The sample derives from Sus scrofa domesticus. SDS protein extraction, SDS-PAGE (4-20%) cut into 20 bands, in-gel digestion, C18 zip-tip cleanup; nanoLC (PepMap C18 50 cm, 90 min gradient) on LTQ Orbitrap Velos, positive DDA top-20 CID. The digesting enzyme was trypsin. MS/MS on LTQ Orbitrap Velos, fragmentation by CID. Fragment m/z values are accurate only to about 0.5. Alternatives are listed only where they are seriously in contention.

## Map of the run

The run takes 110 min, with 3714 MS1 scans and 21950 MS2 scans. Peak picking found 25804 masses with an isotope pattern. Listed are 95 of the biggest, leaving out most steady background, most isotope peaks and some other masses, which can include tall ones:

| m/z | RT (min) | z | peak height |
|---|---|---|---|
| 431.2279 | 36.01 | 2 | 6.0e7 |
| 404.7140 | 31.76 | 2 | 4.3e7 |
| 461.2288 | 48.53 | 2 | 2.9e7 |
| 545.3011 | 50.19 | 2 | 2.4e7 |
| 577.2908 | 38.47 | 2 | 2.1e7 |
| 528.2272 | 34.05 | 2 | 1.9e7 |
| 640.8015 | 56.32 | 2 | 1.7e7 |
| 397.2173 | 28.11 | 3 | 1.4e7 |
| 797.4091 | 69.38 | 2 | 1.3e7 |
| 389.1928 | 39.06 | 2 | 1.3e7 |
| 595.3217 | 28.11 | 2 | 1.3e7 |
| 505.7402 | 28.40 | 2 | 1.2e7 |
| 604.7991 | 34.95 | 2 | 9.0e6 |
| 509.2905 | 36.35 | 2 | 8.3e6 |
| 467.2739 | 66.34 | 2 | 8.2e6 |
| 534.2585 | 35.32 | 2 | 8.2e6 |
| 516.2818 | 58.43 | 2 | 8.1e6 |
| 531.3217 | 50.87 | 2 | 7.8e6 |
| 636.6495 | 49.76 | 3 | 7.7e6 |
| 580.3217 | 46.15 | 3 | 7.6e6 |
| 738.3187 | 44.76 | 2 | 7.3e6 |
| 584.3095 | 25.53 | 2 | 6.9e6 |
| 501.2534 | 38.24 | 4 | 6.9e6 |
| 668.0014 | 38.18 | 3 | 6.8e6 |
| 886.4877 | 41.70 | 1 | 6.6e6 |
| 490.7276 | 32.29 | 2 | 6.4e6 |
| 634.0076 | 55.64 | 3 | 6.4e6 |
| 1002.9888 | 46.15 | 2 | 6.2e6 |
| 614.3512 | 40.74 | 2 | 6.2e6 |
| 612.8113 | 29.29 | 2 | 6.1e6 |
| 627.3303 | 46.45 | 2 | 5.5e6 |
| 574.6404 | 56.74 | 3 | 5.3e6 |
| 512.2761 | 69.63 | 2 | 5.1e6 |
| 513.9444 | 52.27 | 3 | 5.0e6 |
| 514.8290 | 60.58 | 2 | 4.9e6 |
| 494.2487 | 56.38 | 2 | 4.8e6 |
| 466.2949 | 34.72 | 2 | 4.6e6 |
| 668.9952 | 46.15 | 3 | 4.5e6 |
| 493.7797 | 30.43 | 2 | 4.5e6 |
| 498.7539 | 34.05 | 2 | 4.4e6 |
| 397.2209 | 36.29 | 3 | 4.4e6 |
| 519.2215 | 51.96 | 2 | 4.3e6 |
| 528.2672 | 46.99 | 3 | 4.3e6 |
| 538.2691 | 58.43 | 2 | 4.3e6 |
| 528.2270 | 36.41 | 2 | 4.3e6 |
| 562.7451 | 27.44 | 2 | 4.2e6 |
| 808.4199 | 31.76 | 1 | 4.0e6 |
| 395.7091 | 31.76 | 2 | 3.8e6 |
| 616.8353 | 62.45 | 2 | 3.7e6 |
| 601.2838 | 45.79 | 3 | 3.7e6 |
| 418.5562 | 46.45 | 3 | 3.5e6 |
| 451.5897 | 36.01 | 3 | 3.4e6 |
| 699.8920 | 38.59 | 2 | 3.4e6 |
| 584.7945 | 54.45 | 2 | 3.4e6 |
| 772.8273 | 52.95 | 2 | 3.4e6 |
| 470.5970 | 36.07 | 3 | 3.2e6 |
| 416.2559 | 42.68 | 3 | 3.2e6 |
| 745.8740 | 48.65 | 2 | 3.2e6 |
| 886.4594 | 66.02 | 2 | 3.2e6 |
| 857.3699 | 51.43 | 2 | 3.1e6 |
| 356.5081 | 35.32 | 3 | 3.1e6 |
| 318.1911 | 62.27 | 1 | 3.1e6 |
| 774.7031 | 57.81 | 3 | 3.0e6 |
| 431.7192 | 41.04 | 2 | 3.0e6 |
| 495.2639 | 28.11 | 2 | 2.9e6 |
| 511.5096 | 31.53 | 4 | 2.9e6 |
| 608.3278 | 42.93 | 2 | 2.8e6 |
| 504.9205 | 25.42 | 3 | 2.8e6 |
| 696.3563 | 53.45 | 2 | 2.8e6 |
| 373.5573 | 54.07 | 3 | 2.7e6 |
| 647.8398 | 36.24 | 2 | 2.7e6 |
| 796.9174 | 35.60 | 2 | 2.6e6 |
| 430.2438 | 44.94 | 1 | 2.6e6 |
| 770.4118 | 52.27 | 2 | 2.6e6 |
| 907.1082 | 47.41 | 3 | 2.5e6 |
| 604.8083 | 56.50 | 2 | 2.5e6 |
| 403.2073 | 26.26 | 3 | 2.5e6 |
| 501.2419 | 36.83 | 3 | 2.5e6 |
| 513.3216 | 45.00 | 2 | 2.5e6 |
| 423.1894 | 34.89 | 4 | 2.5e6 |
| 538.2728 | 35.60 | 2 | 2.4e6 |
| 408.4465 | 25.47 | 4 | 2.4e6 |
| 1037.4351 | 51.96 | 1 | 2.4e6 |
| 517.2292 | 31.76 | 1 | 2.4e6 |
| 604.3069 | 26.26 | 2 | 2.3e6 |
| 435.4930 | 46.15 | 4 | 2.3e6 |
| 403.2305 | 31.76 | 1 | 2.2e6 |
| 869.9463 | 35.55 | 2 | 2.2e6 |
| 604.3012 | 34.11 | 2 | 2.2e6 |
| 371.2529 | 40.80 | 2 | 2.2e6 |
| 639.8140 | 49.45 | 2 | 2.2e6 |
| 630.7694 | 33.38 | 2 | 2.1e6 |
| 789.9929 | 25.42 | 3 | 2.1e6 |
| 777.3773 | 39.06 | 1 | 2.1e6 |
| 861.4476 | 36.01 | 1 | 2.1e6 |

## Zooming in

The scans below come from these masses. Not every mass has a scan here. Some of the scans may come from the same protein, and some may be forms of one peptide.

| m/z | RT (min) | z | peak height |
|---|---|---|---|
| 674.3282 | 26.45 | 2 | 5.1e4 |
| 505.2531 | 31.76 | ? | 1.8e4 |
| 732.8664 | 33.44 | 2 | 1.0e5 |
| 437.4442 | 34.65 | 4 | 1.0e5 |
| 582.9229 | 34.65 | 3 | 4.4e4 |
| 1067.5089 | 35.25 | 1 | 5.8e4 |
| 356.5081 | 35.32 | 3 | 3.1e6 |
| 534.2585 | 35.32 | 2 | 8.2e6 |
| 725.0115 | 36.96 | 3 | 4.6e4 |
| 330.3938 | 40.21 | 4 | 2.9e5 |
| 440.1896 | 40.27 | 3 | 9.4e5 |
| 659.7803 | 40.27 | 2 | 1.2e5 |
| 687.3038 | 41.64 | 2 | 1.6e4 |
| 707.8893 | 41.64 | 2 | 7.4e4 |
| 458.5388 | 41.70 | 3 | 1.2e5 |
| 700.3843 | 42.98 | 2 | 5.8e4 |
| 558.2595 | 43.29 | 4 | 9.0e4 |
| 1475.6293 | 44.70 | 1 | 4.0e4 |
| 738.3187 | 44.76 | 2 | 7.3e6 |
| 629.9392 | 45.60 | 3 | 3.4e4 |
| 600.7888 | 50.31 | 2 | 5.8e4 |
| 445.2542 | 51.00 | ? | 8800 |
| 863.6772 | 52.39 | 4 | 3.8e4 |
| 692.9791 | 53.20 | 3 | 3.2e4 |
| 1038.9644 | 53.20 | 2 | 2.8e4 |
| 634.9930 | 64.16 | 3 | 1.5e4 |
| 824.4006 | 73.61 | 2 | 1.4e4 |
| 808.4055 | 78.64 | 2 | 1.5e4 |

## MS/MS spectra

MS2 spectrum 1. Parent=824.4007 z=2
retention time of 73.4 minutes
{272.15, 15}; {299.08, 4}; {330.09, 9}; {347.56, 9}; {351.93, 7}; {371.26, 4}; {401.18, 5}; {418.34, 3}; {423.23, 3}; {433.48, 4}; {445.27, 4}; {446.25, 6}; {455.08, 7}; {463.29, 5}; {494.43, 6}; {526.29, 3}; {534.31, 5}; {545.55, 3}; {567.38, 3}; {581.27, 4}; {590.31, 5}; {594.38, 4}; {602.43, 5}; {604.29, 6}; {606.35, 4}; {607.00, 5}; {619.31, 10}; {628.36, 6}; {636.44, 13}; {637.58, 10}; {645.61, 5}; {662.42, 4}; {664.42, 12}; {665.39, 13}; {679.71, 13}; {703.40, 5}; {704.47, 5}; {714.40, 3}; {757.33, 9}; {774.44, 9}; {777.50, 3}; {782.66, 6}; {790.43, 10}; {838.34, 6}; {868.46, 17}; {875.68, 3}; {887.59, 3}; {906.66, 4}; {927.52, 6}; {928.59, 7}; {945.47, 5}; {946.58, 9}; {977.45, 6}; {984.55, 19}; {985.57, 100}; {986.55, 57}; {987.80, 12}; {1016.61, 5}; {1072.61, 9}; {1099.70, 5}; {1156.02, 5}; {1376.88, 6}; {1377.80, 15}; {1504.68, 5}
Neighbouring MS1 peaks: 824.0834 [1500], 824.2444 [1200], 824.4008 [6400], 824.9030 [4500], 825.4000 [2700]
Explained peaks: y(2) +PR = 272.15; y(5) +C(+57.02)GD = 604.29; y(6) +V = 703.40; y(7) +A = 774.44; y(8) +L = 887.59; y(9) +P = 984.55; b(3) +GFW(+31.99) = 423.23; b(4) +A = 494.43; b(6) +GL = 664.42; b(9) +PLA = 945.47; b(13) = 1376.88; y(7)-17 = 757.33; b(9)-18 = 927.52; a(6) = 636.44; a(10) = 1016.61
Best hit: GFW(+31.99)AGLPLAVC(+57.02)GDPR (low)
From: Glypican 2 (GPC2, A0A8D0QZT8), if the peptide is right

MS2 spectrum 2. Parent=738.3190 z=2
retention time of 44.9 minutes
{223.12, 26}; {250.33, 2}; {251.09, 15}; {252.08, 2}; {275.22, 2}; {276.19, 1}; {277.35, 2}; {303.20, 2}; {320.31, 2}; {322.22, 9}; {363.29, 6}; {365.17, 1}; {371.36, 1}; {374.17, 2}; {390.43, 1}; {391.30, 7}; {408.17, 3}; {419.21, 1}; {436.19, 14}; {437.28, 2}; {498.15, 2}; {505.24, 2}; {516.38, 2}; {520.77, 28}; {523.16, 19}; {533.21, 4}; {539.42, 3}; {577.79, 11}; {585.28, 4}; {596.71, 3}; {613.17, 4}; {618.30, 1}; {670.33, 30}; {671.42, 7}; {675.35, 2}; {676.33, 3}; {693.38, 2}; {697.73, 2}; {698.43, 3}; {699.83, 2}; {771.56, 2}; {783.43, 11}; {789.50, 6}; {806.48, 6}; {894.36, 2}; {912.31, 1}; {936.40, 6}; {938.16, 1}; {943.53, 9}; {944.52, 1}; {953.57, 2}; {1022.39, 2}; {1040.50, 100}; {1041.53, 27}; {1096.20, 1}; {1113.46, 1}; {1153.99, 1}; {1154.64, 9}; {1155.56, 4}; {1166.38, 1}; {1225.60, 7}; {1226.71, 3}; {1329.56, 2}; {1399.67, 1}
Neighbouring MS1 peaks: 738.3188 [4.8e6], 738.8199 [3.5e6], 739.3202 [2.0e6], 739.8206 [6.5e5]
Explained peaks: y(3) +SEK = 363.29; y(4) +C(+57.02) = 523.16; y(5) +F = 670.33; y(6) +I = 783.43; y(7) +C(+57.02) = 943.53; y(8) +P = 1040.50; y(8)(2+) = 520.77; y(9) +N = 1154.64; y(9)(2+) = 577.79; y(10) +A = 1225.60; b(2) +SY = 251.09; b(3) +A = 322.22; b(4) +N = 436.19; b(5) +P = 533.21; b(7) +C(+57.02)I = 806.48; b(8) +F = 953.57; b(9) +C(+57.02) = 1113.46; b(11) +SE = 1329.56; b(6)-18 = 675.35; b(6)-17 = 676.33; b(7)-17 = 789.50; b(8)-17 = 936.40; a(2) = 223.12; a(4) = 408.17; b(4) isotope = 437.28; y(5) isotope = 671.42; y(7) isotope = 944.52; y(8) isotope = 1041.53; y(9) isotope = 1155.56; y(10) isotope = 1226.71
Best hit: SYANPC(+57.02)IFC(+57.02)SEK (high)
From: Sperm-associated acrosin inhibitor (P26461)

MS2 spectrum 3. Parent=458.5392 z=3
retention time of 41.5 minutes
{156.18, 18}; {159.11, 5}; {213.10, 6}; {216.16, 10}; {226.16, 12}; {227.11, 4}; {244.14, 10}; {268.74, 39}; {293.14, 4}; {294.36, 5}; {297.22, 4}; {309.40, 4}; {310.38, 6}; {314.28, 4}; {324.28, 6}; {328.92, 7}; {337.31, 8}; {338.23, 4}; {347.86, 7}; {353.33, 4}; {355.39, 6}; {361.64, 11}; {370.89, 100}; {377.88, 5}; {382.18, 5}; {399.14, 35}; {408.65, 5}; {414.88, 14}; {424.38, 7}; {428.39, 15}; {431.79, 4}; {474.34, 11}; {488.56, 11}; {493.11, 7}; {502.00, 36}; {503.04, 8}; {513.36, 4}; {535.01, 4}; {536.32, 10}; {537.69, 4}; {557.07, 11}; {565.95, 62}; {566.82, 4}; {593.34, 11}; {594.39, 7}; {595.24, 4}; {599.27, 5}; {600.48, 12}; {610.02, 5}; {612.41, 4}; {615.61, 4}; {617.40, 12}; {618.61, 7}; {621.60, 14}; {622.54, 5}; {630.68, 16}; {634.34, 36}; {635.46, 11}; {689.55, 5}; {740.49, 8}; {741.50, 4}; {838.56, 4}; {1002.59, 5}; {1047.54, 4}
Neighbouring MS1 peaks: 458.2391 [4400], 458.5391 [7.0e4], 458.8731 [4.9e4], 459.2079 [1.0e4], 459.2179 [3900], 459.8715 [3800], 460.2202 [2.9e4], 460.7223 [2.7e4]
Explained peaks: y(1) +H = 156.18; y(2) +G = 213.10; y(3) +W = 399.14; y(4) +H = 536.32; y(4)(2+) = 268.74; y(5) +G = 593.34; y(5)(2+) = 297.22; y(6) +F = 740.49; y(6)(2+) = 370.89; y(7)(2+) +D = 428.39; y(8) +F = 1002.59; y(8)(2+) = 502.00; y(9)(2+) +K = 565.95; y(10)(2+) +E = 630.68; b(2) +NE = 244.14; b(5) +KFD = 634.34; b(7) +FG = 838.56; b(8)(2+) +H = 488.56; b(10)(2+) +WG = 610.02; b(2)-18 = 226.16; a(2) = 216.16; imm. W = 159.11; b(5) isotope = 635.46; y(6) isotope = 741.50
Best hit: NEKFDFGHWGH (high)
From: Sperm-associated acrosin inhibitor (P26461)

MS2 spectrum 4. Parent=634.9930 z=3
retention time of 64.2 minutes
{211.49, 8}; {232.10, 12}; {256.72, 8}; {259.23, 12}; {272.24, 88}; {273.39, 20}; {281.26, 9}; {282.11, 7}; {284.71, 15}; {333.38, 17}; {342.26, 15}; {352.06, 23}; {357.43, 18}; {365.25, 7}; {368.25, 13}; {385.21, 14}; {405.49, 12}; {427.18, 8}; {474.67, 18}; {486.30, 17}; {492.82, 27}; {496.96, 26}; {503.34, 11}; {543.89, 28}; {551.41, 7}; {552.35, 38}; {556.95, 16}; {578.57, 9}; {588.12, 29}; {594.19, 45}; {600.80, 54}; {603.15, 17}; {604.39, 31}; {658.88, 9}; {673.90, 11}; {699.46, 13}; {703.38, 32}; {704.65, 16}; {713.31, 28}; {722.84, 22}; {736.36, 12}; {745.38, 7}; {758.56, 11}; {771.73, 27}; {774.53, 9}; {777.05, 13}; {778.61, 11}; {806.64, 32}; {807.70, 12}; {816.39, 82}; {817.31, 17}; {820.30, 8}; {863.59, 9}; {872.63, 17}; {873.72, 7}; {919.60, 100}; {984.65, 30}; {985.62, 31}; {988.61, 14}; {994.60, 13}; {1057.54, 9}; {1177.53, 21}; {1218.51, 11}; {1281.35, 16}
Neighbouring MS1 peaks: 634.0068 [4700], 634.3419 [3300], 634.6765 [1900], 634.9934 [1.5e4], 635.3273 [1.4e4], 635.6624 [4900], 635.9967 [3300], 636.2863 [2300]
Explained peaks: y(2) +PR = 272.24; y(5) +C(+57.02)GD = 604.39; y(6) +V = 703.38; y(7) +A = 774.53; y(9) +PL = 984.65; y(9)(2+) = 492.82; b(7) = 806.64; b(8) +L = 919.60; b(11)(2+) +PLA = 600.80; b(15)(2+) = 816.39; y(4)-17 = 427.18; b(7) isotope = 807.70
Best hit: VRGFW(+31.99)AGLPLAVC(+57.02)GDPR (medium)
From: Glypican 2 (GPC2, A0A8D0QZT8), if the peptide is right

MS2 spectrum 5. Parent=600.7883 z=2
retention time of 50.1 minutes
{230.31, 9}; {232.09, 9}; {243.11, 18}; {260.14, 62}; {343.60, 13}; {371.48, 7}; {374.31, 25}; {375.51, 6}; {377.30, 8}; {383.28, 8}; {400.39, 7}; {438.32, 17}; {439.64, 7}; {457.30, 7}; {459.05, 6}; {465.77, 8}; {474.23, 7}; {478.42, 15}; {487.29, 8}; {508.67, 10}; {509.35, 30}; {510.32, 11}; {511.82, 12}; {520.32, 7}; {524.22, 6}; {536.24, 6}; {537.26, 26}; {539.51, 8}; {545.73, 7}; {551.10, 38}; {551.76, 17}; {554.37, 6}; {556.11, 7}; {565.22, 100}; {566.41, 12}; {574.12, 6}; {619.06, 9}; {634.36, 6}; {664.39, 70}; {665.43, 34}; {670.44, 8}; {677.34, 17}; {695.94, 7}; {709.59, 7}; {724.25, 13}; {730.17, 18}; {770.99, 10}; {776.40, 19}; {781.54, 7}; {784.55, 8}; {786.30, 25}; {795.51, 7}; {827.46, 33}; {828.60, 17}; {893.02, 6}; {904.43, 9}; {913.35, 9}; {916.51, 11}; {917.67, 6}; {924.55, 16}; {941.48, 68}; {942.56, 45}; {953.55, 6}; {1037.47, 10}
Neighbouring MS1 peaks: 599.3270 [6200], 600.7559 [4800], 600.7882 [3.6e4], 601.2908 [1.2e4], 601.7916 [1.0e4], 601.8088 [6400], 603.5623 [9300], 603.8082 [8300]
Explained peaks: y(3) +W(+31.99)IK = 478.42; y(4) +S = 565.22; y(5) +V = 664.39; y(6) +Y = 827.46; y(7) +N = 941.48; y(8)(2+) +C(+57.02) = 551.10; b(3) +VC(+57.02)N = 374.31; b(4) +Y = 537.26; b(4)-17 = 520.32; b(8)-17 = 1037.47; a(2) = 232.09; y(2)-17 or b(2)-17 = 243.11; b(2) or y(2) = 260.14; y(4) isotope = 566.41; y(5) isotope = 665.43; y(6) isotope = 828.60; y(7) isotope = 942.56
Best hit: VC(+57.02)NYVSW(+31.99)IK (medium)
From: Serine protease 1 (PRSS1, P00760, Bos taurus), a common contaminant, if the peptide is right

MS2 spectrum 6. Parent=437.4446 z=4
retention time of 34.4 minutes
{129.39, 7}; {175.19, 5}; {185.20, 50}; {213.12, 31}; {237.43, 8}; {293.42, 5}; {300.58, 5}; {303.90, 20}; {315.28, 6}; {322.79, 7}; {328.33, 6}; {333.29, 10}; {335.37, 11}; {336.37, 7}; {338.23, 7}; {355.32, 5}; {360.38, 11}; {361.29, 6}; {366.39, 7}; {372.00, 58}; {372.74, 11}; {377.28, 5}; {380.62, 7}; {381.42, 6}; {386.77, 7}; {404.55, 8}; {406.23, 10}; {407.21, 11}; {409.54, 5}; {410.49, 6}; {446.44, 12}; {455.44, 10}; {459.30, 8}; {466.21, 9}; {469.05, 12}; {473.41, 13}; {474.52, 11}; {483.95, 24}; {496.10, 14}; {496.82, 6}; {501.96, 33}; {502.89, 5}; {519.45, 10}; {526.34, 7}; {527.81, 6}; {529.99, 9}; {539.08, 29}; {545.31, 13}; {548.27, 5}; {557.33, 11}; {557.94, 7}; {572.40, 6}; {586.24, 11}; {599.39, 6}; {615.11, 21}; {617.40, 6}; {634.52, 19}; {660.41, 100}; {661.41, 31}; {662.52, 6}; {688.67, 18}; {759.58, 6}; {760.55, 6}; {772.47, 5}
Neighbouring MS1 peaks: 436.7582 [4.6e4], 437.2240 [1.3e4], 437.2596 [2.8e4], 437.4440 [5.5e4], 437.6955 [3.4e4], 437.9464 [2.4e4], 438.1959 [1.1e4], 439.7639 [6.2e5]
Compared with scan 3, this peptide measures about 373.15 Da heavier. Shared peaks include scan 3's b(5). Moved by the same mass, divided by the ion's charge: that scan's y(2) to 586.24 (y(4) here), y(3) to 772.47 (y(5) here), y(4)(2+) to 455.44 (y(6)(2+) here), y(5)(2+) to 483.95 (y(7)(2+) here), y(6)(2+) to 557.33 (y(8)(2+) here).
Explained peaks: y(1) +R = 175.19; y(2) +C(+57.02) = 335.37; y(4) +GH(+57.02) = 586.24; y(5) +W = 772.47; y(6)(2+) +H = 455.44; y(7)(2+) +G = 483.95; y(8)(2+) +F = 557.33; y(8)(3+) = 372.00; y(9)(2+) +D = 615.11; y(10)(2+) +F = 688.67; y(11)(3+) +K = 501.96; y(12)(3+) +E = 545.31; b(4) = 519.45; b(5) +D = 634.52; b(10)(3+) = 407.21; b(3)-17 = 355.32; b(5)-17 = 617.40
Best hit: NEKFDFGHWGH(+57.02)C(+57.02)R (fairly high)
From: Sperm-associated acrosin inhibitor (P26461)

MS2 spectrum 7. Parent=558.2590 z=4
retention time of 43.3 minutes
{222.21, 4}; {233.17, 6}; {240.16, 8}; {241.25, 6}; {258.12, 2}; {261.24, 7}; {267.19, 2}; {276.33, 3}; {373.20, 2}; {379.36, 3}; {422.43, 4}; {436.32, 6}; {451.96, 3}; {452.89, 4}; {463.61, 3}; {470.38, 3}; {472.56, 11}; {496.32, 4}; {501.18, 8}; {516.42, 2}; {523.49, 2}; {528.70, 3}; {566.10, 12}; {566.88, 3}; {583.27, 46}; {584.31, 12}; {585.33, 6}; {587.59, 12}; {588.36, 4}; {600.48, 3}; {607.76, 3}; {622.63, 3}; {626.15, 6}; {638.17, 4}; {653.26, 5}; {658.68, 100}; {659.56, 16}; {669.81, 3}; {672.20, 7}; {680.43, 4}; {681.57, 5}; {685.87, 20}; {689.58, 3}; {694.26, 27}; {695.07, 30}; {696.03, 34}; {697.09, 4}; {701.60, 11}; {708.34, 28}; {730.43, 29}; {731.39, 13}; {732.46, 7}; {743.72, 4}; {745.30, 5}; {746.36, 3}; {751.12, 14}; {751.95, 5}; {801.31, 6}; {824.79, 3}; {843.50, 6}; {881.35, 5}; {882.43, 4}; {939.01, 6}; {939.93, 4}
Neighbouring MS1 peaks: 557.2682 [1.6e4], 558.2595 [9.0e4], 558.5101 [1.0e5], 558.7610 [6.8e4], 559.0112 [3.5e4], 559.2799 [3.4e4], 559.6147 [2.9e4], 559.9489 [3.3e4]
Explained peaks: y(2) +TR = 276.33; y(3) +C(+57.02) = 436.32; y(4) +F = 583.27; y(5) +F = 730.43; y(6) +L = 843.50; y(15)(3+) = 658.68; y(16)(3+) +E = 701.60; b(4) = 470.38; b(6) +C(+57.02)D = 745.30; b(12)(2+) = 751.12; b(2)-18 = 240.16; y(10)(2+) or b(11)(2+) = 694.26; y(4) isotope = 584.31; y(5) isotope = 731.39; b(6) isotope = 746.36
Best hit: KEPDC(+57.02)DVYRSHLFFC(+57.02)TR (high)
From: Sperm-associated acrosin inhibitor (P26461)

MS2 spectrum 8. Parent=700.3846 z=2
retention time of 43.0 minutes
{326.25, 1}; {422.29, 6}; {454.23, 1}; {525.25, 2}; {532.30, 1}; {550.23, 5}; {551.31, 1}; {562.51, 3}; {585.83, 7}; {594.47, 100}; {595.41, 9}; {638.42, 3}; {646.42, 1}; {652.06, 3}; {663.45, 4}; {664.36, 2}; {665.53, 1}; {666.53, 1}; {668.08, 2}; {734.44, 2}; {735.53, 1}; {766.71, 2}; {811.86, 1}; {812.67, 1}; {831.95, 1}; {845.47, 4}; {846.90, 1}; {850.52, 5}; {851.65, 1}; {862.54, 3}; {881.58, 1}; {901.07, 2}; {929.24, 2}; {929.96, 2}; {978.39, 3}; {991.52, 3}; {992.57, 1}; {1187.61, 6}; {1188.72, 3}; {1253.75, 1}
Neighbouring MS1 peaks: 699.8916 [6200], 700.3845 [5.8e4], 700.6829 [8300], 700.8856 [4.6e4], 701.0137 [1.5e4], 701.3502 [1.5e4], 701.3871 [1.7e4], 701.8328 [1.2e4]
Explained peaks: y(3) +M(+15.99)QK = 422.29; y(4) +Q = 550.23; y(5) +I = 663.45; y(6) +A = 734.44; y(7) +Q = 862.54; y(8) +Q(+0.98) = 991.52; y(10) +PV = 1187.61; y(10)(2+) = 594.47; b(8) = 850.52; b(9) +Q = 978.39; y(7)-17 = 845.47; a(6) = 638.42; y(4) isotope = 551.31; y(5) isotope = 664.36; b(8) isotope = 851.65; y(8) isotope = 992.57; y(10) isotope = 1188.72
Best hit: VIPVQ(+0.98)QAIQM(+15.99)QK (fairly high); or VIPVQQ(+0.98)AIQM(+15.99)QK (very low)
Same sequence; the site is what is uncertain.
From: Uncharacterized protein (A0A8D0JYD7)

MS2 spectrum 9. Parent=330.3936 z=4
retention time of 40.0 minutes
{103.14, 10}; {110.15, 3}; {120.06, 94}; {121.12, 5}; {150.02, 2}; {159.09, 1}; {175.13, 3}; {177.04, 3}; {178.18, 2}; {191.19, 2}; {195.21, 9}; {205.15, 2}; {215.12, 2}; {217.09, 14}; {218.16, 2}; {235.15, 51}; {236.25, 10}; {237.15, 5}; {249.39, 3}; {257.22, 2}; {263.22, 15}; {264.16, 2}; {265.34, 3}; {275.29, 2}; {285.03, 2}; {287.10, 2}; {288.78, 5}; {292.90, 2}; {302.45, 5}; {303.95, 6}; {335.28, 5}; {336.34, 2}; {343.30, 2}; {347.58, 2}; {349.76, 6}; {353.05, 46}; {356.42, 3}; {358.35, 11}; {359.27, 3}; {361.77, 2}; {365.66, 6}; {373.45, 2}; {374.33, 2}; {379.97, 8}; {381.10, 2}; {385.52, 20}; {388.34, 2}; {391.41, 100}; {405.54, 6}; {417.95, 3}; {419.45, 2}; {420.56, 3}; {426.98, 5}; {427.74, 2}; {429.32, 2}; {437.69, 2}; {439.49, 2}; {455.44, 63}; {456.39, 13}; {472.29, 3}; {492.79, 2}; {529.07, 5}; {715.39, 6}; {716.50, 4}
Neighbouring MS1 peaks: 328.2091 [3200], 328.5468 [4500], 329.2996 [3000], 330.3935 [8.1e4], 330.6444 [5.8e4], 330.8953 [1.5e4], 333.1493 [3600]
Explained peaks: y(1) +R = 175.13; y(2) +C(+57.02) = 335.28; y(3) +H = 472.29; y(5) +WG = 715.39; y(5)(2+) = 358.35; y(6)(2+) +H = 426.98; y(7)(2+) +G = 455.44; y(8)(3+) +F = 353.05; y(9)(3+) +D = 391.41; b(2) +FD = 263.22; y(9)-18(3+) = 385.52; a(2) = 235.15; imm. H = 110.15; imm. F = 120.06; y(5) isotope = 716.50
Best hit: FDFGHWGHC(+57.02)R (high)
From: Sperm-associated acrosin inhibitor (P26461)

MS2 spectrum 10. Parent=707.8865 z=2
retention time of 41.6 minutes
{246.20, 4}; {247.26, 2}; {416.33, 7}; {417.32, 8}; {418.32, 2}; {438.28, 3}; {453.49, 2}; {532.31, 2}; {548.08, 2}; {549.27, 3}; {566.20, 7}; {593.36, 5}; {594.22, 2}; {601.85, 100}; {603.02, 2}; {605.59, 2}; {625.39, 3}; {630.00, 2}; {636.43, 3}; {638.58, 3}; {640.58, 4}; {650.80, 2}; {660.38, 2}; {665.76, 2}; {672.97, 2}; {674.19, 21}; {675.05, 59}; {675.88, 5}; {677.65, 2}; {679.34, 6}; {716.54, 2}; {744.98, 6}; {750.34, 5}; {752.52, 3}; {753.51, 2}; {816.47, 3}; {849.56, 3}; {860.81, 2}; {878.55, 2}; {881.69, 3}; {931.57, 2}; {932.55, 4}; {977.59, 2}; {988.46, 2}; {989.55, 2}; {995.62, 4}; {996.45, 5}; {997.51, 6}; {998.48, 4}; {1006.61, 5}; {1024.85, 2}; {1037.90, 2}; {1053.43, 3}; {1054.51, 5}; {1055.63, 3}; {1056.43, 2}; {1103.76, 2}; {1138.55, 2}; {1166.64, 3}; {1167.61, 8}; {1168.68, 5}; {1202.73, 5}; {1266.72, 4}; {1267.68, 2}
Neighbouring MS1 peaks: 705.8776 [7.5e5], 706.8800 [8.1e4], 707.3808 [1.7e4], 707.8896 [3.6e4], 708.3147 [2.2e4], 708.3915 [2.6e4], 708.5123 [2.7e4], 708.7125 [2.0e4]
Relative to scan 8, the neutral mass is about 15.00 Da heavier. Moved by the same mass, divided by the ion's charge: that scan's y(8) to 1006.61, y(10) to 1202.73, y(10)(2+) to 601.85.
Explained peaks: y(3) +M(+31.99)QK = 438.28; y(4) +Q = 566.20; y(5) +I = 679.34; y(6) +A = 750.34; y(7) +Q = 878.55; y(8) +Q = 1006.61; y(10) +PV = 1202.73; y(10)(2+) = 601.85; b(8) = 849.56; b(9) +Q = 977.59; y(4)-17 = 549.27
Best hit: VIPVQQAIQM(+31.99)QK (fairly high)
From: Uncharacterized protein (A0A8D0JYD7)

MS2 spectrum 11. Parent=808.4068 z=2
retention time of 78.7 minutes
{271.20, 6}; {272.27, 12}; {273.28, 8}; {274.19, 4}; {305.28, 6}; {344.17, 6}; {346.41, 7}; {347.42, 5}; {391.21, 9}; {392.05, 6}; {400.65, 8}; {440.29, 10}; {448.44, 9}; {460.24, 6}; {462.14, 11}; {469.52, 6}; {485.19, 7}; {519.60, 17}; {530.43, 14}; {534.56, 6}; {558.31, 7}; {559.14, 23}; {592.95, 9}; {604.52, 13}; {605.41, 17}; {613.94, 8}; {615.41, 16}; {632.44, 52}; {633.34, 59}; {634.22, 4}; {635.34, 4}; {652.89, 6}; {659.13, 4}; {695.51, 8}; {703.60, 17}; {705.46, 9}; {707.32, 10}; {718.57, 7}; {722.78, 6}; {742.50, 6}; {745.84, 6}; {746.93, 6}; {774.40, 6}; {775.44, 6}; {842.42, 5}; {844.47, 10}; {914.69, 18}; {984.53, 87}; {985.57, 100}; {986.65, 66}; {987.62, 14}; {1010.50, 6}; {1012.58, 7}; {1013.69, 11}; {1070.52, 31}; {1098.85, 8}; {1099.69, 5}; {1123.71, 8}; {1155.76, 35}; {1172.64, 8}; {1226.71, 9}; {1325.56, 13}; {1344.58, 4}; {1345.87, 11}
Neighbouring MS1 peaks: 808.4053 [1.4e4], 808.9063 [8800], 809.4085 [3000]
Explained peaks: y(2) +PR = 272.27; y(6) = 703.60; y(7) +A = 774.40; y(9) +PL = 984.53; b(3) +GFW = 391.21; b(4) +A = 462.14; b(6) +GL = 632.44; b(8) +PL = 842.42; b(10) +AV = 1012.58; b(11) +C(+57.02) = 1172.64; b(13) +GD = 1344.58; y(5) or a(6) = 604.52
Best hit: GFWAGLPLAVC(+57.02)GDPR (high)
From: Glypican 2 (GPC2, A0A8D0QZT8)

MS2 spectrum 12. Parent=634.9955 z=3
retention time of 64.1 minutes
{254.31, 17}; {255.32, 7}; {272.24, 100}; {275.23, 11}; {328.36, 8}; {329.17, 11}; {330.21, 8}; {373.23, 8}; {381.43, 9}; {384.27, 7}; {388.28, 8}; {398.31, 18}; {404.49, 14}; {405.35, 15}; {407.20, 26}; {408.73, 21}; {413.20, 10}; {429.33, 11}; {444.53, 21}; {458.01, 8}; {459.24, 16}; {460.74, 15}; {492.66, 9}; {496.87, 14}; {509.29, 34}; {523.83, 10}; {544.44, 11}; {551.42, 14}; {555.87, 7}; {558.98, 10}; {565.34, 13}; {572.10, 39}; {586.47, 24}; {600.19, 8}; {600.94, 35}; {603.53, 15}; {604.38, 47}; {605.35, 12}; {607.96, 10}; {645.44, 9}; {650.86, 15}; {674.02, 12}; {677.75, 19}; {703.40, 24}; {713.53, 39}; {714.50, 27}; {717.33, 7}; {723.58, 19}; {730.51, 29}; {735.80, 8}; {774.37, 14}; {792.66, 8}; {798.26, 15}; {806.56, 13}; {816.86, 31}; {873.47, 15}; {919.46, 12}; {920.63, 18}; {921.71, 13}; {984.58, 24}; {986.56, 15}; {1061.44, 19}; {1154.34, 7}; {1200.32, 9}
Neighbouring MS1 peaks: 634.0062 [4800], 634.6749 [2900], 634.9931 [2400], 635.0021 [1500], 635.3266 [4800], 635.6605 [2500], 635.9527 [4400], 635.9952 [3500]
Compared with scan 11, this peptide measures about 287.17 Da heavier. Shared peaks include that scan's y(2), y(6), y(7) and y(9). Moved by the same mass: that scan's b(6) to 919.46 (b(8) here).
Explained peaks: y(2) +PR = 272.24; y(5) +C(+57.02)GD = 604.38; y(6) +V = 703.40; y(7) +A = 774.37; y(8)(2+) +L = 444.53; y(9) +P = 984.58; b(7) = 806.56; b(8) +L = 919.46; b(10)(2+) +PL = 565.34; b(11)(2+) +A = 600.94; b(13)(2+) +VC(+57.02) = 730.51; b(15)(2+) +GD = 816.86; y(13)-18(2+) = 713.53; y(5) isotope = 605.35
Best hit: VRGFW(+31.99)AGLPLAVC(+57.02)GDPR (medium)
From: Glypican 2 (GPC2, A0A8D0QZT8), if the peptide is right

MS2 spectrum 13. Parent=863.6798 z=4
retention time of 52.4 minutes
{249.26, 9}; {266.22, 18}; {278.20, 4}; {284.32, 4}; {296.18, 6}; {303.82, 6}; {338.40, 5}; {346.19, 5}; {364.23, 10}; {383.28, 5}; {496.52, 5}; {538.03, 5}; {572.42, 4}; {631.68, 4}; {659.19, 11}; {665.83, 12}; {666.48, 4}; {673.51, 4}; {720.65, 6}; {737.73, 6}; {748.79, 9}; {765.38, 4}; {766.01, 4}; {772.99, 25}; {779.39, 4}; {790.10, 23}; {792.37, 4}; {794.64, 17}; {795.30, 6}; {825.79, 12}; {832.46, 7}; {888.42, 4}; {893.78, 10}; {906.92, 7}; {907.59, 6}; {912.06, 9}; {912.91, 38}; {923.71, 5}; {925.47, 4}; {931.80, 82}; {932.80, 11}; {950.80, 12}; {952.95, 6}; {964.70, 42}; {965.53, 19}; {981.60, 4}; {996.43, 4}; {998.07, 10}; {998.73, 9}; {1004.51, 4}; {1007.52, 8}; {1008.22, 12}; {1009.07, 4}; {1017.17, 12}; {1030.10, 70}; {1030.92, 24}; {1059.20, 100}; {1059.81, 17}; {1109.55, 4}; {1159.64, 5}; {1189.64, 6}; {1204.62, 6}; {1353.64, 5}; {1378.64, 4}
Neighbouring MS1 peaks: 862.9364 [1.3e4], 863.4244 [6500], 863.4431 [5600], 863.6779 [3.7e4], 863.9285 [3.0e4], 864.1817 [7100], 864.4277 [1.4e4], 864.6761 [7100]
Explained peaks: y(18)(2+) = 1007.52; y(25)(3+) = 912.91; y(26)(3+) +G = 931.80; y(27)(3+) +V = 964.70; y(29)(3+) +PV = 1030.10; b(3) +YLS = 364.23; b(6) +PVV = 659.19; y(12)(2+) or y(18)-18(3+) = 665.83; y(18)-18(2+) or y(18)-17(2+) = 998.73; y(9) or b(11) = 1059.20
Best hit: YLSPVVGGSQAQHLDNPELDAEASSPDLQTRR at M+1 (low)
From: Glypican 2 (GPC2, A0A8D0QZT8), if the peptide is right

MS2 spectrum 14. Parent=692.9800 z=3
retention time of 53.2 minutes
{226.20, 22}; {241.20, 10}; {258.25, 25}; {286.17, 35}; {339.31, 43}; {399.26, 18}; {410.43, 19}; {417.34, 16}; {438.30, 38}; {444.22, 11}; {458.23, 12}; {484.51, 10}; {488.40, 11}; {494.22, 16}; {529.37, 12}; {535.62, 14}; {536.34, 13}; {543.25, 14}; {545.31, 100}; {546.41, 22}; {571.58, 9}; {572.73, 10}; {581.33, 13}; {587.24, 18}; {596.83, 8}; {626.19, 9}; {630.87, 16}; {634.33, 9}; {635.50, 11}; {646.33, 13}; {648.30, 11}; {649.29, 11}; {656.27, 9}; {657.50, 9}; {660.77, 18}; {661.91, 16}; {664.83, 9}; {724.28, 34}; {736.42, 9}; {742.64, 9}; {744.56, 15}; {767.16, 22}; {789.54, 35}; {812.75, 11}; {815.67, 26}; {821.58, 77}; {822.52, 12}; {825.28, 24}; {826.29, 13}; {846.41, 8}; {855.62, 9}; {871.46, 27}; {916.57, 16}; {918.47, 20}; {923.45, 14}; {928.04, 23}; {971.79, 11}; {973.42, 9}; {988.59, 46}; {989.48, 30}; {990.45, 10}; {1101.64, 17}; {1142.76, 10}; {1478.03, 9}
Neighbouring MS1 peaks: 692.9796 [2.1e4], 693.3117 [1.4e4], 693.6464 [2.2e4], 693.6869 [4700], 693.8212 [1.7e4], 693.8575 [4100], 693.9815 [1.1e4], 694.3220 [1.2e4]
Explained peaks: y(4) = 417.34; y(5) +A = 488.40; y(6) +G = 545.31; y(7) +T = 646.33; y(19)(2+) = 973.42; b(8) = 846.41; b(10) +AA = 988.59; b(11)(2+) +P = 543.25; b(14)(2+) +C(+57.02)WT = 767.16; b(18)(2+) = 923.45; y(4)-18 = 399.26; y(6) isotope = 546.41; b(10) isotope = 989.48
Best hit: MAADLSQEAAPC(+57.02)WTGAGQGR (fairly high)
From: Glypican 2 (GPC2, A0A8D0QZT8)

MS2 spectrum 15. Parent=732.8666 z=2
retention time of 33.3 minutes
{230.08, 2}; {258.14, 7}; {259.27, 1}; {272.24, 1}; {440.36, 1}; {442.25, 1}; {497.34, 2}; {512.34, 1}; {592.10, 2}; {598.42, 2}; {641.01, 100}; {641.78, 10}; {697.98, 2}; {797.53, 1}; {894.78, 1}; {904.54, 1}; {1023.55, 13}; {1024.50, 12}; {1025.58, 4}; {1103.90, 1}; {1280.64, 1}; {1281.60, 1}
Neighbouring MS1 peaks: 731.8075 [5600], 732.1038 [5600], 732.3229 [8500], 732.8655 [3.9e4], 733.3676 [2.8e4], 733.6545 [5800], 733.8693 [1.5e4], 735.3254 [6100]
Explained peaks: y(2) +PR = 272.24; y(4) +PA = 440.36; y(5) +G = 497.34; y(6) +T = 598.42; y(10) = 1023.55; y(12)(2+) +PC(+57.02) = 641.01; b(4) = 442.25; b(10) = 1025.58
Best hit: ALPC(+57.02)PEAQTGPAPR (high)
From: Heat shock protein beta-9 (A0A4X1U196)

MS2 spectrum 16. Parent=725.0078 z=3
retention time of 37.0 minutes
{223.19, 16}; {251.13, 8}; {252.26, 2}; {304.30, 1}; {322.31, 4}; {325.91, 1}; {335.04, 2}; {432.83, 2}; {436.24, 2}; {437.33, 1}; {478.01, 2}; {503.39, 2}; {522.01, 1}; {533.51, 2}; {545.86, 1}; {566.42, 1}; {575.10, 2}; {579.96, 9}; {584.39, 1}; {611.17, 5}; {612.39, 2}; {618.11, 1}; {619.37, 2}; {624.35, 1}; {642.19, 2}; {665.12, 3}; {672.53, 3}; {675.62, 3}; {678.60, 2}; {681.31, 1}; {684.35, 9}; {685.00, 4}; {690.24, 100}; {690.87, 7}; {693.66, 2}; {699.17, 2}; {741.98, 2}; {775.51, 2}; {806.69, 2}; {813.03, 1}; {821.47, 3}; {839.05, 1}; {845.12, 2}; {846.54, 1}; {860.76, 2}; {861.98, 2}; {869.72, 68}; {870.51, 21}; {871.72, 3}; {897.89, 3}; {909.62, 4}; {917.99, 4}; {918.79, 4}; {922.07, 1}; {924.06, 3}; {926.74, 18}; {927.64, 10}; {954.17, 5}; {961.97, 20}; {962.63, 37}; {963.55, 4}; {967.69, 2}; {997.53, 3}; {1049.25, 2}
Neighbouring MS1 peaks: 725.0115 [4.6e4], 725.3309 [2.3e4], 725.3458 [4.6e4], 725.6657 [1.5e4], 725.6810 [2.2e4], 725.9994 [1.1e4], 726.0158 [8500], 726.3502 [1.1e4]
Relative to scan 2, this peptide measures about 697.38 Da heavier. Shared peaks include scan 2's b(2) and b(3). Shifted by that mass, divided by the ion's charge: scan 2's y(8)(2+) to 869.72 (y(14)(2+) here), y(9)(2+) to 926.74 (y(15)(2+) here).
Explained peaks: y(11)(2+) = 684.35; y(14)(2+) +PC(+57.02)I = 869.72; y(14)(3+) = 579.96; y(15)(2+) +N = 926.74; y(16)(2+) +A = 961.97; b(2) +SY = 251.13; b(3) +A = 322.31; y(17)-18(3+) = 690.24; a(2) = 223.19
Best hit: SYANPC(+57.02)IFC(+57.02)SEKLGRNEK (fairly high)
From: Sperm-associated acrosin inhibitor (P26461)

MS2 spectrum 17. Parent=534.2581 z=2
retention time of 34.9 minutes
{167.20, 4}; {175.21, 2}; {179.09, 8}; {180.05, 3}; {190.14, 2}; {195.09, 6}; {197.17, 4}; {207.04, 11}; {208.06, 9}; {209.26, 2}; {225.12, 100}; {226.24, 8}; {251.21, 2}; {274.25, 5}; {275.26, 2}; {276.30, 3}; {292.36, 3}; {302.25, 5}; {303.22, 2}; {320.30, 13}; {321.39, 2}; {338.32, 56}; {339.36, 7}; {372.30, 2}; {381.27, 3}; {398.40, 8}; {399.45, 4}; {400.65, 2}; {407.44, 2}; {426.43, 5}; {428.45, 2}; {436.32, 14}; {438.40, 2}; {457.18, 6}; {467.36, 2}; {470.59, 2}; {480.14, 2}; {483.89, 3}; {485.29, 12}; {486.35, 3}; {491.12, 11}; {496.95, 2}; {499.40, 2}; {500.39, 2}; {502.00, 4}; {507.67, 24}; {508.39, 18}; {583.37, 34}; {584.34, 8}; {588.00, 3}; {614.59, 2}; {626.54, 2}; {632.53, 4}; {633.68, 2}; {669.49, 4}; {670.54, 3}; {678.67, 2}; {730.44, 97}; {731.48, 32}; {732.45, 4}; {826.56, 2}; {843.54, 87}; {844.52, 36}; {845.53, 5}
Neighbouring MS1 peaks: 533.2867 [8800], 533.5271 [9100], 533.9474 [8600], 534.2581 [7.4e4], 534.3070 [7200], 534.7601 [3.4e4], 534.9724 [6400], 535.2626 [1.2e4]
Against scan 7, the neutral mass is about 1162.51 Da lighter. The peaks in common include scan 7's y(2), y(3), y(4), y(5) and y(6).
Explained peaks: y(1) +R = 175.21; y(2) +T = 276.30; y(3) +C(+57.02) = 436.32; y(4) +F = 583.37; y(4)(2+) = 292.36; y(5) +F = 730.44; y(6) +L = 843.54; y(7)(2+) +H = 491.12; b(2) +SH = 225.12; b(3) +L = 338.32; b(4) +F = 485.29; b(5) +F = 632.53; y(6)-17 = 826.56; b(2)-18 = 207.04; b(3)-18 = 320.30; b(4)-18 = 467.36; a(2) = 197.17; b(4) isotope = 486.35; y(4) isotope = 584.34; b(5) isotope = 633.68; y(5) isotope = 731.48; y(6) isotope = 844.52
Best hit: SHLFFC(+57.02)TR (high)
From: Sperm-associated acrosin inhibitor (P26461)

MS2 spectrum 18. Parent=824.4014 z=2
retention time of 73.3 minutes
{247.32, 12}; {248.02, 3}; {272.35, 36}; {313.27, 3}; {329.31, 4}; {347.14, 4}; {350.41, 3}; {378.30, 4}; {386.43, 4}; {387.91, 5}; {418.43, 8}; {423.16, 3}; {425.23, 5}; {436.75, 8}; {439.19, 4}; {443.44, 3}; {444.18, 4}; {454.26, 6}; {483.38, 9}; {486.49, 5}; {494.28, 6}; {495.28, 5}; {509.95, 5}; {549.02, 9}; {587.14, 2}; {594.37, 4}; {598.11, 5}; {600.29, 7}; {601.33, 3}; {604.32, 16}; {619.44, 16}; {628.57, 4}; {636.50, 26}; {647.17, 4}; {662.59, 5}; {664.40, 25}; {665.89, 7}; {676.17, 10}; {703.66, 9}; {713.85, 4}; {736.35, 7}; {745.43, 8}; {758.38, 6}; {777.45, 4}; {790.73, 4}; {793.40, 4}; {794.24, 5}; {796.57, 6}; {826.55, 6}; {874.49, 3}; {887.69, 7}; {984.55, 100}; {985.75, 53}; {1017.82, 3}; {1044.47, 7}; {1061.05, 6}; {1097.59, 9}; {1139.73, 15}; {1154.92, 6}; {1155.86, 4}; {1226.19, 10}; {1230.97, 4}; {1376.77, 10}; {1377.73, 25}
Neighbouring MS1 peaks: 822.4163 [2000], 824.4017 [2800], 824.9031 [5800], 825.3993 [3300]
Relative to scan 11, the neutral mass is about 31.99 Da heavier. Shared peaks include that scan's y(2), y(6) and y(9). Moved by the same mass: that scan's b(3) to 423.16, b(4) to 494.28, b(6) to 664.40, b(8) to 874.49, b(10) to 1044.47.
Explained peaks: y(2) +PR = 272.35; y(5) +C(+57.02)GD = 604.32; y(6) +V = 703.66; y(7)(2+) +A = 387.91; y(8) +L = 887.69; y(9) +P = 984.55; y(10) +L = 1097.59; b(3) +GFW(+31.99) = 423.16; b(4) +A = 494.28; b(6) +GL = 664.40; b(8) +PL = 874.49; b(10) +AV = 1044.47; b(13) +C(+57.02)GD = 1376.77; a(6) = 636.50
Best hit: GFW(+31.99)AGLPLAVC(+57.02)GDPR (fairly high)
From: Glypican 2 (GPC2, A0A8D0QZT8)

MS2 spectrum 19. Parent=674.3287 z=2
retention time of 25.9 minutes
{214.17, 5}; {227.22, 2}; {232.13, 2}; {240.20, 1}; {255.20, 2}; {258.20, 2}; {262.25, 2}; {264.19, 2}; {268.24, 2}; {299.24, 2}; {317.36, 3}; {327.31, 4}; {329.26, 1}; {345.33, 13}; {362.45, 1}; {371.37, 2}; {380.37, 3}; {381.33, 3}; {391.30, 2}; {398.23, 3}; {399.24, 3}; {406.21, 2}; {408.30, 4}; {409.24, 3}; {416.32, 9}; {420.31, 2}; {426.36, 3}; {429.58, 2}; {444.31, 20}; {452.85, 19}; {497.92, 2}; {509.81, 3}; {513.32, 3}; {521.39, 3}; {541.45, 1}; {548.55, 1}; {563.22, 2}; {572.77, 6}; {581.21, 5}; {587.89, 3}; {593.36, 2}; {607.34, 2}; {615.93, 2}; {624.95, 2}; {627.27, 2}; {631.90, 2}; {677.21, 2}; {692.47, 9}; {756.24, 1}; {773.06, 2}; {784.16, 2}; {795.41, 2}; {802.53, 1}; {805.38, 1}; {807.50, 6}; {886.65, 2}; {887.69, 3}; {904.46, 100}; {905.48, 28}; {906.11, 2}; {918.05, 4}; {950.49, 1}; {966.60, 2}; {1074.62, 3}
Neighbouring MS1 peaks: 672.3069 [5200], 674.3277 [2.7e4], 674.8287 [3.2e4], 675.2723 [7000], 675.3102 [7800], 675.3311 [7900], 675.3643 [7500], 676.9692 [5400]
Explained peaks: y(2) +SR = 262.25; y(4) +SA = 420.31; y(7) +GSQ = 692.47; y(8) +N(+0.98) = 807.50; y(9) +P = 904.46; y(9)(2+) = 452.85; y(11) +GL = 1074.62; b(5) = 444.31; b(5)-18 = 426.36; a(5) = 416.32; a(6) = 513.32; y(9) isotope = 905.48
Best hit: VSSGLPN(+0.98)GSQSASR (high)
From: Heat shock protein beta-9 (A0A4X1U196)

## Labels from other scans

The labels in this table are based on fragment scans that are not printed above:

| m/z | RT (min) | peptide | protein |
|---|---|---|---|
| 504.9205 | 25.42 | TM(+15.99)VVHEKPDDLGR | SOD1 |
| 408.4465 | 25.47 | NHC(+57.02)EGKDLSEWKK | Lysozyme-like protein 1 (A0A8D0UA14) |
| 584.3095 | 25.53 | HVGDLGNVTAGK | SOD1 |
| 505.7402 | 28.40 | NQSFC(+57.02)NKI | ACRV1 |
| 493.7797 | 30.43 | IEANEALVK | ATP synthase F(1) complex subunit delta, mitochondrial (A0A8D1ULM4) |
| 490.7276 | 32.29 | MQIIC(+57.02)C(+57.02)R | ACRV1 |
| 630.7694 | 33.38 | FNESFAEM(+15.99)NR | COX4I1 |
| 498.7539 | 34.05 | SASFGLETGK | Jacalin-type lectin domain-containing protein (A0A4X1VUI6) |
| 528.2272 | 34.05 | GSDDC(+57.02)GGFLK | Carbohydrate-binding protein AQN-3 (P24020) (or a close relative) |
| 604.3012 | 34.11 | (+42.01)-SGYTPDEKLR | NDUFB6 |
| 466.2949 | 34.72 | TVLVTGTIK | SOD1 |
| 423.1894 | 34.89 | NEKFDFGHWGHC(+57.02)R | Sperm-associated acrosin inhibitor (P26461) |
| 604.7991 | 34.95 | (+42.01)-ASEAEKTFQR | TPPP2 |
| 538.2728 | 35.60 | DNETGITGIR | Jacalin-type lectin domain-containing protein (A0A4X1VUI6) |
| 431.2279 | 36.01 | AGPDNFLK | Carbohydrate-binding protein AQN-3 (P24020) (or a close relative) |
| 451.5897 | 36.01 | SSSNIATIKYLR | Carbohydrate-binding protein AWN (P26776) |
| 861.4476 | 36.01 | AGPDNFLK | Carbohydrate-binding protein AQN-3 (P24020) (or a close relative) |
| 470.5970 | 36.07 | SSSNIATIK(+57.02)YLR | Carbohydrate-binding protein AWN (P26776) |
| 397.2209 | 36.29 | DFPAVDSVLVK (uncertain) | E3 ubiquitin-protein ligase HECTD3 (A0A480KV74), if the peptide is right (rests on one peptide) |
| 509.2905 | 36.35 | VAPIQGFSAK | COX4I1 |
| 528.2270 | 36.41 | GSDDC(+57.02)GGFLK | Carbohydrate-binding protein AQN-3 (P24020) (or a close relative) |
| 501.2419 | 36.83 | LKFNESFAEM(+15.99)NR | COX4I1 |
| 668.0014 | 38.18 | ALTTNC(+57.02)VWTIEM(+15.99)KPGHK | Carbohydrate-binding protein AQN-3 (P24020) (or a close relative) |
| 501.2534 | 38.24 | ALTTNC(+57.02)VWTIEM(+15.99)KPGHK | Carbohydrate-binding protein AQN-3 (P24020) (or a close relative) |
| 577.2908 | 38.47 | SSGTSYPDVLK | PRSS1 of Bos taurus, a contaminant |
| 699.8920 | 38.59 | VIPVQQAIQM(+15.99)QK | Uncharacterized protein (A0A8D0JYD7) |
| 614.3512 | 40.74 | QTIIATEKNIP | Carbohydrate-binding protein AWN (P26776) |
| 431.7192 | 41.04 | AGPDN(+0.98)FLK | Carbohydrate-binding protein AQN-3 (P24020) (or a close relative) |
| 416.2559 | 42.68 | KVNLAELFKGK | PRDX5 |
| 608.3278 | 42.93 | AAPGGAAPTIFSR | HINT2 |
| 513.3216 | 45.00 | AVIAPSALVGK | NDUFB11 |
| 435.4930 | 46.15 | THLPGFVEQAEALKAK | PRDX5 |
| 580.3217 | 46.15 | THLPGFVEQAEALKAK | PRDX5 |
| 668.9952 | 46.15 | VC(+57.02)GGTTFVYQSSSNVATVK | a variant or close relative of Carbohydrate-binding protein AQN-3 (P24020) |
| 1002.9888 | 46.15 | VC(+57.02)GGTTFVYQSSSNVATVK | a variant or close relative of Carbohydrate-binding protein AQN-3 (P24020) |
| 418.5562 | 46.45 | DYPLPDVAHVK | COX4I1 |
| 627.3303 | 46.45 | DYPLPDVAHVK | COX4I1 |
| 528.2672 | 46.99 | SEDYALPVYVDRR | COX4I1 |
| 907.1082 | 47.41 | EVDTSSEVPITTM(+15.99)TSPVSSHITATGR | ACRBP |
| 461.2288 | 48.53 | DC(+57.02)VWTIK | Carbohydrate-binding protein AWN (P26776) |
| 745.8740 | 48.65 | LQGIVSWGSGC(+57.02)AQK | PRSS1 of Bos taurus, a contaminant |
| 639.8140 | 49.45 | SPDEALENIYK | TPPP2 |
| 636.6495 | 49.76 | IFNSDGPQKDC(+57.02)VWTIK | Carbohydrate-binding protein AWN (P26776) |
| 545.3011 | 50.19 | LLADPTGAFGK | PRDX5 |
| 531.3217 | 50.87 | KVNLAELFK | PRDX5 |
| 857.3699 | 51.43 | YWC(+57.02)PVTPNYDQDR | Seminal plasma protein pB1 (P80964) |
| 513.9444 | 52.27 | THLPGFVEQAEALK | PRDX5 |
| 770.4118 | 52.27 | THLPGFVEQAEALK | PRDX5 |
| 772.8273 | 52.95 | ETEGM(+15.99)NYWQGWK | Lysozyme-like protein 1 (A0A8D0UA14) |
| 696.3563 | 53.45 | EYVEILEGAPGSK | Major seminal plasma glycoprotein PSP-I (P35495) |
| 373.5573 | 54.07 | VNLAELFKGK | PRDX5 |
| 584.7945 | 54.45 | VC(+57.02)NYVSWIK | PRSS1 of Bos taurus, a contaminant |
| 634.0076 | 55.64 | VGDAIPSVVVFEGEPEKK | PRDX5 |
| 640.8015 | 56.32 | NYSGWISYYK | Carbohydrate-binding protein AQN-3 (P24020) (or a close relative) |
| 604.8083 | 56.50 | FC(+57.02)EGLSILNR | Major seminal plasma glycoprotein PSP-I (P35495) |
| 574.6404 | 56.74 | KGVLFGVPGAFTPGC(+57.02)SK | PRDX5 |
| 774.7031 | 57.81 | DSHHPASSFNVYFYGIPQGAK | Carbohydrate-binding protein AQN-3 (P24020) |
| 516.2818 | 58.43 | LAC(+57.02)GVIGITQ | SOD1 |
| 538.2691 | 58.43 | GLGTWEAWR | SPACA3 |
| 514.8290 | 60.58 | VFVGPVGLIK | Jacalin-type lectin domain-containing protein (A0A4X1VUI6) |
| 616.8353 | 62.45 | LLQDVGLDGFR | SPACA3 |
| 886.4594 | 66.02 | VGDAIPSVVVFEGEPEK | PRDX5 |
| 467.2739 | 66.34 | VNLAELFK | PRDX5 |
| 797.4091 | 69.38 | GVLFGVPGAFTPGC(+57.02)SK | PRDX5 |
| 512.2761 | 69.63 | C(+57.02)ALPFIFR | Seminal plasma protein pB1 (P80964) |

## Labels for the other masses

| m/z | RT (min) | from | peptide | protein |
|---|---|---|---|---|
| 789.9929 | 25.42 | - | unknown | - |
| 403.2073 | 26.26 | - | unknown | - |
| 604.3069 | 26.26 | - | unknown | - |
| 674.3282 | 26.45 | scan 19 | VSSGLPN(+0.98)GSQSASR | Heat shock protein beta-9 (A0A4X1U196) |
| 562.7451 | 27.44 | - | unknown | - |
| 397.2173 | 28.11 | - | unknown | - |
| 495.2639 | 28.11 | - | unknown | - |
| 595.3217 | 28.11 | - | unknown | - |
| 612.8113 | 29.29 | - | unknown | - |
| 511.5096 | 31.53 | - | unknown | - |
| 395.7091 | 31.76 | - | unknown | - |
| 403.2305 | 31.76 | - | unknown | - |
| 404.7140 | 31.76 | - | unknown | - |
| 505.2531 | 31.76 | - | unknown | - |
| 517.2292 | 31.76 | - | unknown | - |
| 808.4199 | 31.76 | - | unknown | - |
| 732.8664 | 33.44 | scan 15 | ALPC(+57.02)PEAQTGPAPR | Heat shock protein beta-9 (A0A4X1U196) |
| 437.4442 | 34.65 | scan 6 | NEKFDFGHWGH(+57.02)C(+57.02)R | Sperm-associated acrosin inhibitor (P26461) |
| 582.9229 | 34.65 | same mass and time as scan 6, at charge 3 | NEKFDFGHWGH(+57.02)C(+57.02)R | Sperm-associated acrosin inhibitor (P26461) |
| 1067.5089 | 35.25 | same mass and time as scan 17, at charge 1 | SHLFFC(+57.02)TR | Sperm-associated acrosin inhibitor (P26461) |
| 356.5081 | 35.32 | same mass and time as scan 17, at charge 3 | SHLFFC(+57.02)TR | Sperm-associated acrosin inhibitor (P26461) |
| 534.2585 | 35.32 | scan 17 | SHLFFC(+57.02)TR | Sperm-associated acrosin inhibitor (P26461) |
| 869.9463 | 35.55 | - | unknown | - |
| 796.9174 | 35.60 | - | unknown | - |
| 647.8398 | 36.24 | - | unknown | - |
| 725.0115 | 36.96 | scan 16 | SYANPC(+57.02)IFC(+57.02)SEKLGRNEK | Sperm-associated acrosin inhibitor (P26461) |
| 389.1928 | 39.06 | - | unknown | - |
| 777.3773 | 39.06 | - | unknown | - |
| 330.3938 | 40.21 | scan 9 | FDFGHWGHC(+57.02)R | Sperm-associated acrosin inhibitor (P26461) |
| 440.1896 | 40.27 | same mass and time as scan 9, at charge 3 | FDFGHWGHC(+57.02)R | Sperm-associated acrosin inhibitor (P26461) |
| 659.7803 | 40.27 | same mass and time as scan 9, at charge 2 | FDFGHWGHC(+57.02)R | Sperm-associated acrosin inhibitor (P26461) |
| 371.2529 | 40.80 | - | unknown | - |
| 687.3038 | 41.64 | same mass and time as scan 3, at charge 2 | NEKFDFGHWGH | Sperm-associated acrosin inhibitor (P26461) |
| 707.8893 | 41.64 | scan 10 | VIPVQQAIQM(+31.99)QK | Uncharacterized protein (A0A8D0JYD7) |
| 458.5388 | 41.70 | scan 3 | NEKFDFGHWGH | Sperm-associated acrosin inhibitor (P26461) |
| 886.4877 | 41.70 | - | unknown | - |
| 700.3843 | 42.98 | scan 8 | VIPVQ(+0.98)QAIQM(+15.99)QK (site uncertain) | Uncharacterized protein (A0A8D0JYD7) |
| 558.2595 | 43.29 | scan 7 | KEPDC(+57.02)DVYRSHLFFC(+57.02)TR | Sperm-associated acrosin inhibitor (P26461) |
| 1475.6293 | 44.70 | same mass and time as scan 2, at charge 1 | SYANPC(+57.02)IFC(+57.02)SEK | Sperm-associated acrosin inhibitor (P26461) |
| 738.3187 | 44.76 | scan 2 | SYANPC(+57.02)IFC(+57.02)SEK | Sperm-associated acrosin inhibitor (P26461) |
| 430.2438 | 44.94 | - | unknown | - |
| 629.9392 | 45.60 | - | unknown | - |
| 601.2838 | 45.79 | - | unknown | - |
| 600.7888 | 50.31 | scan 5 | VC(+57.02)NYVSW(+31.99)IK (uncertain) | PRSS1 of Bos taurus, a contaminant, if the peptide is right |
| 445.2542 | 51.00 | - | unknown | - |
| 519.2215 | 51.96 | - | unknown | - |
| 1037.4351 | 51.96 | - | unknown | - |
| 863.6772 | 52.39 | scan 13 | YLSPVVGGSQAQHLDNPELDAEASSPDLQTRR at M+1 (uncertain) | GPC2, if the peptide is right |
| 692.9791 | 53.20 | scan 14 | MAADLSQEAAPC(+57.02)WTGAGQGR | GPC2 |
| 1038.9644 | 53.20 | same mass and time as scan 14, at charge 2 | MAADLSQEAAPC(+57.02)WTGAGQGR | GPC2 |
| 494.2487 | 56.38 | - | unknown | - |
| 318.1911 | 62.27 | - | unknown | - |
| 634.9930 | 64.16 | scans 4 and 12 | VRGFW(+31.99)AGLPLAVC(+57.02)GDPR (uncertain) | GPC2, if the peptide is right |
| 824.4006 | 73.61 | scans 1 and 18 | GFW(+31.99)AGLPLAVC(+57.02)GDPR | GPC2 |
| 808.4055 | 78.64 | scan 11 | GFWAGLPLAVC(+57.02)GDPR | GPC2 |

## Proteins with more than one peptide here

- Scans 2, 3, 6, 7, 9, 16 and 17: 7 peptides of Sperm-associated acrosin inhibitor (P26461). These scans cover residues 34-50 and 62-89 of its 97 residues.
- Scans 11, 14 and 18: 2 peptides of Glypican 2 (GPC2, A0A8D0QZT8). These scans cover residues 403-437 of its 577 residues. Scans 1, 4, 12 and 13 may belong here too.
- Scans 15 and 19: 2 peptides of Heat shock protein beta-9 (A0A4X1U196). These scans cover residues 4-17 and 134-147 of its 160 residues.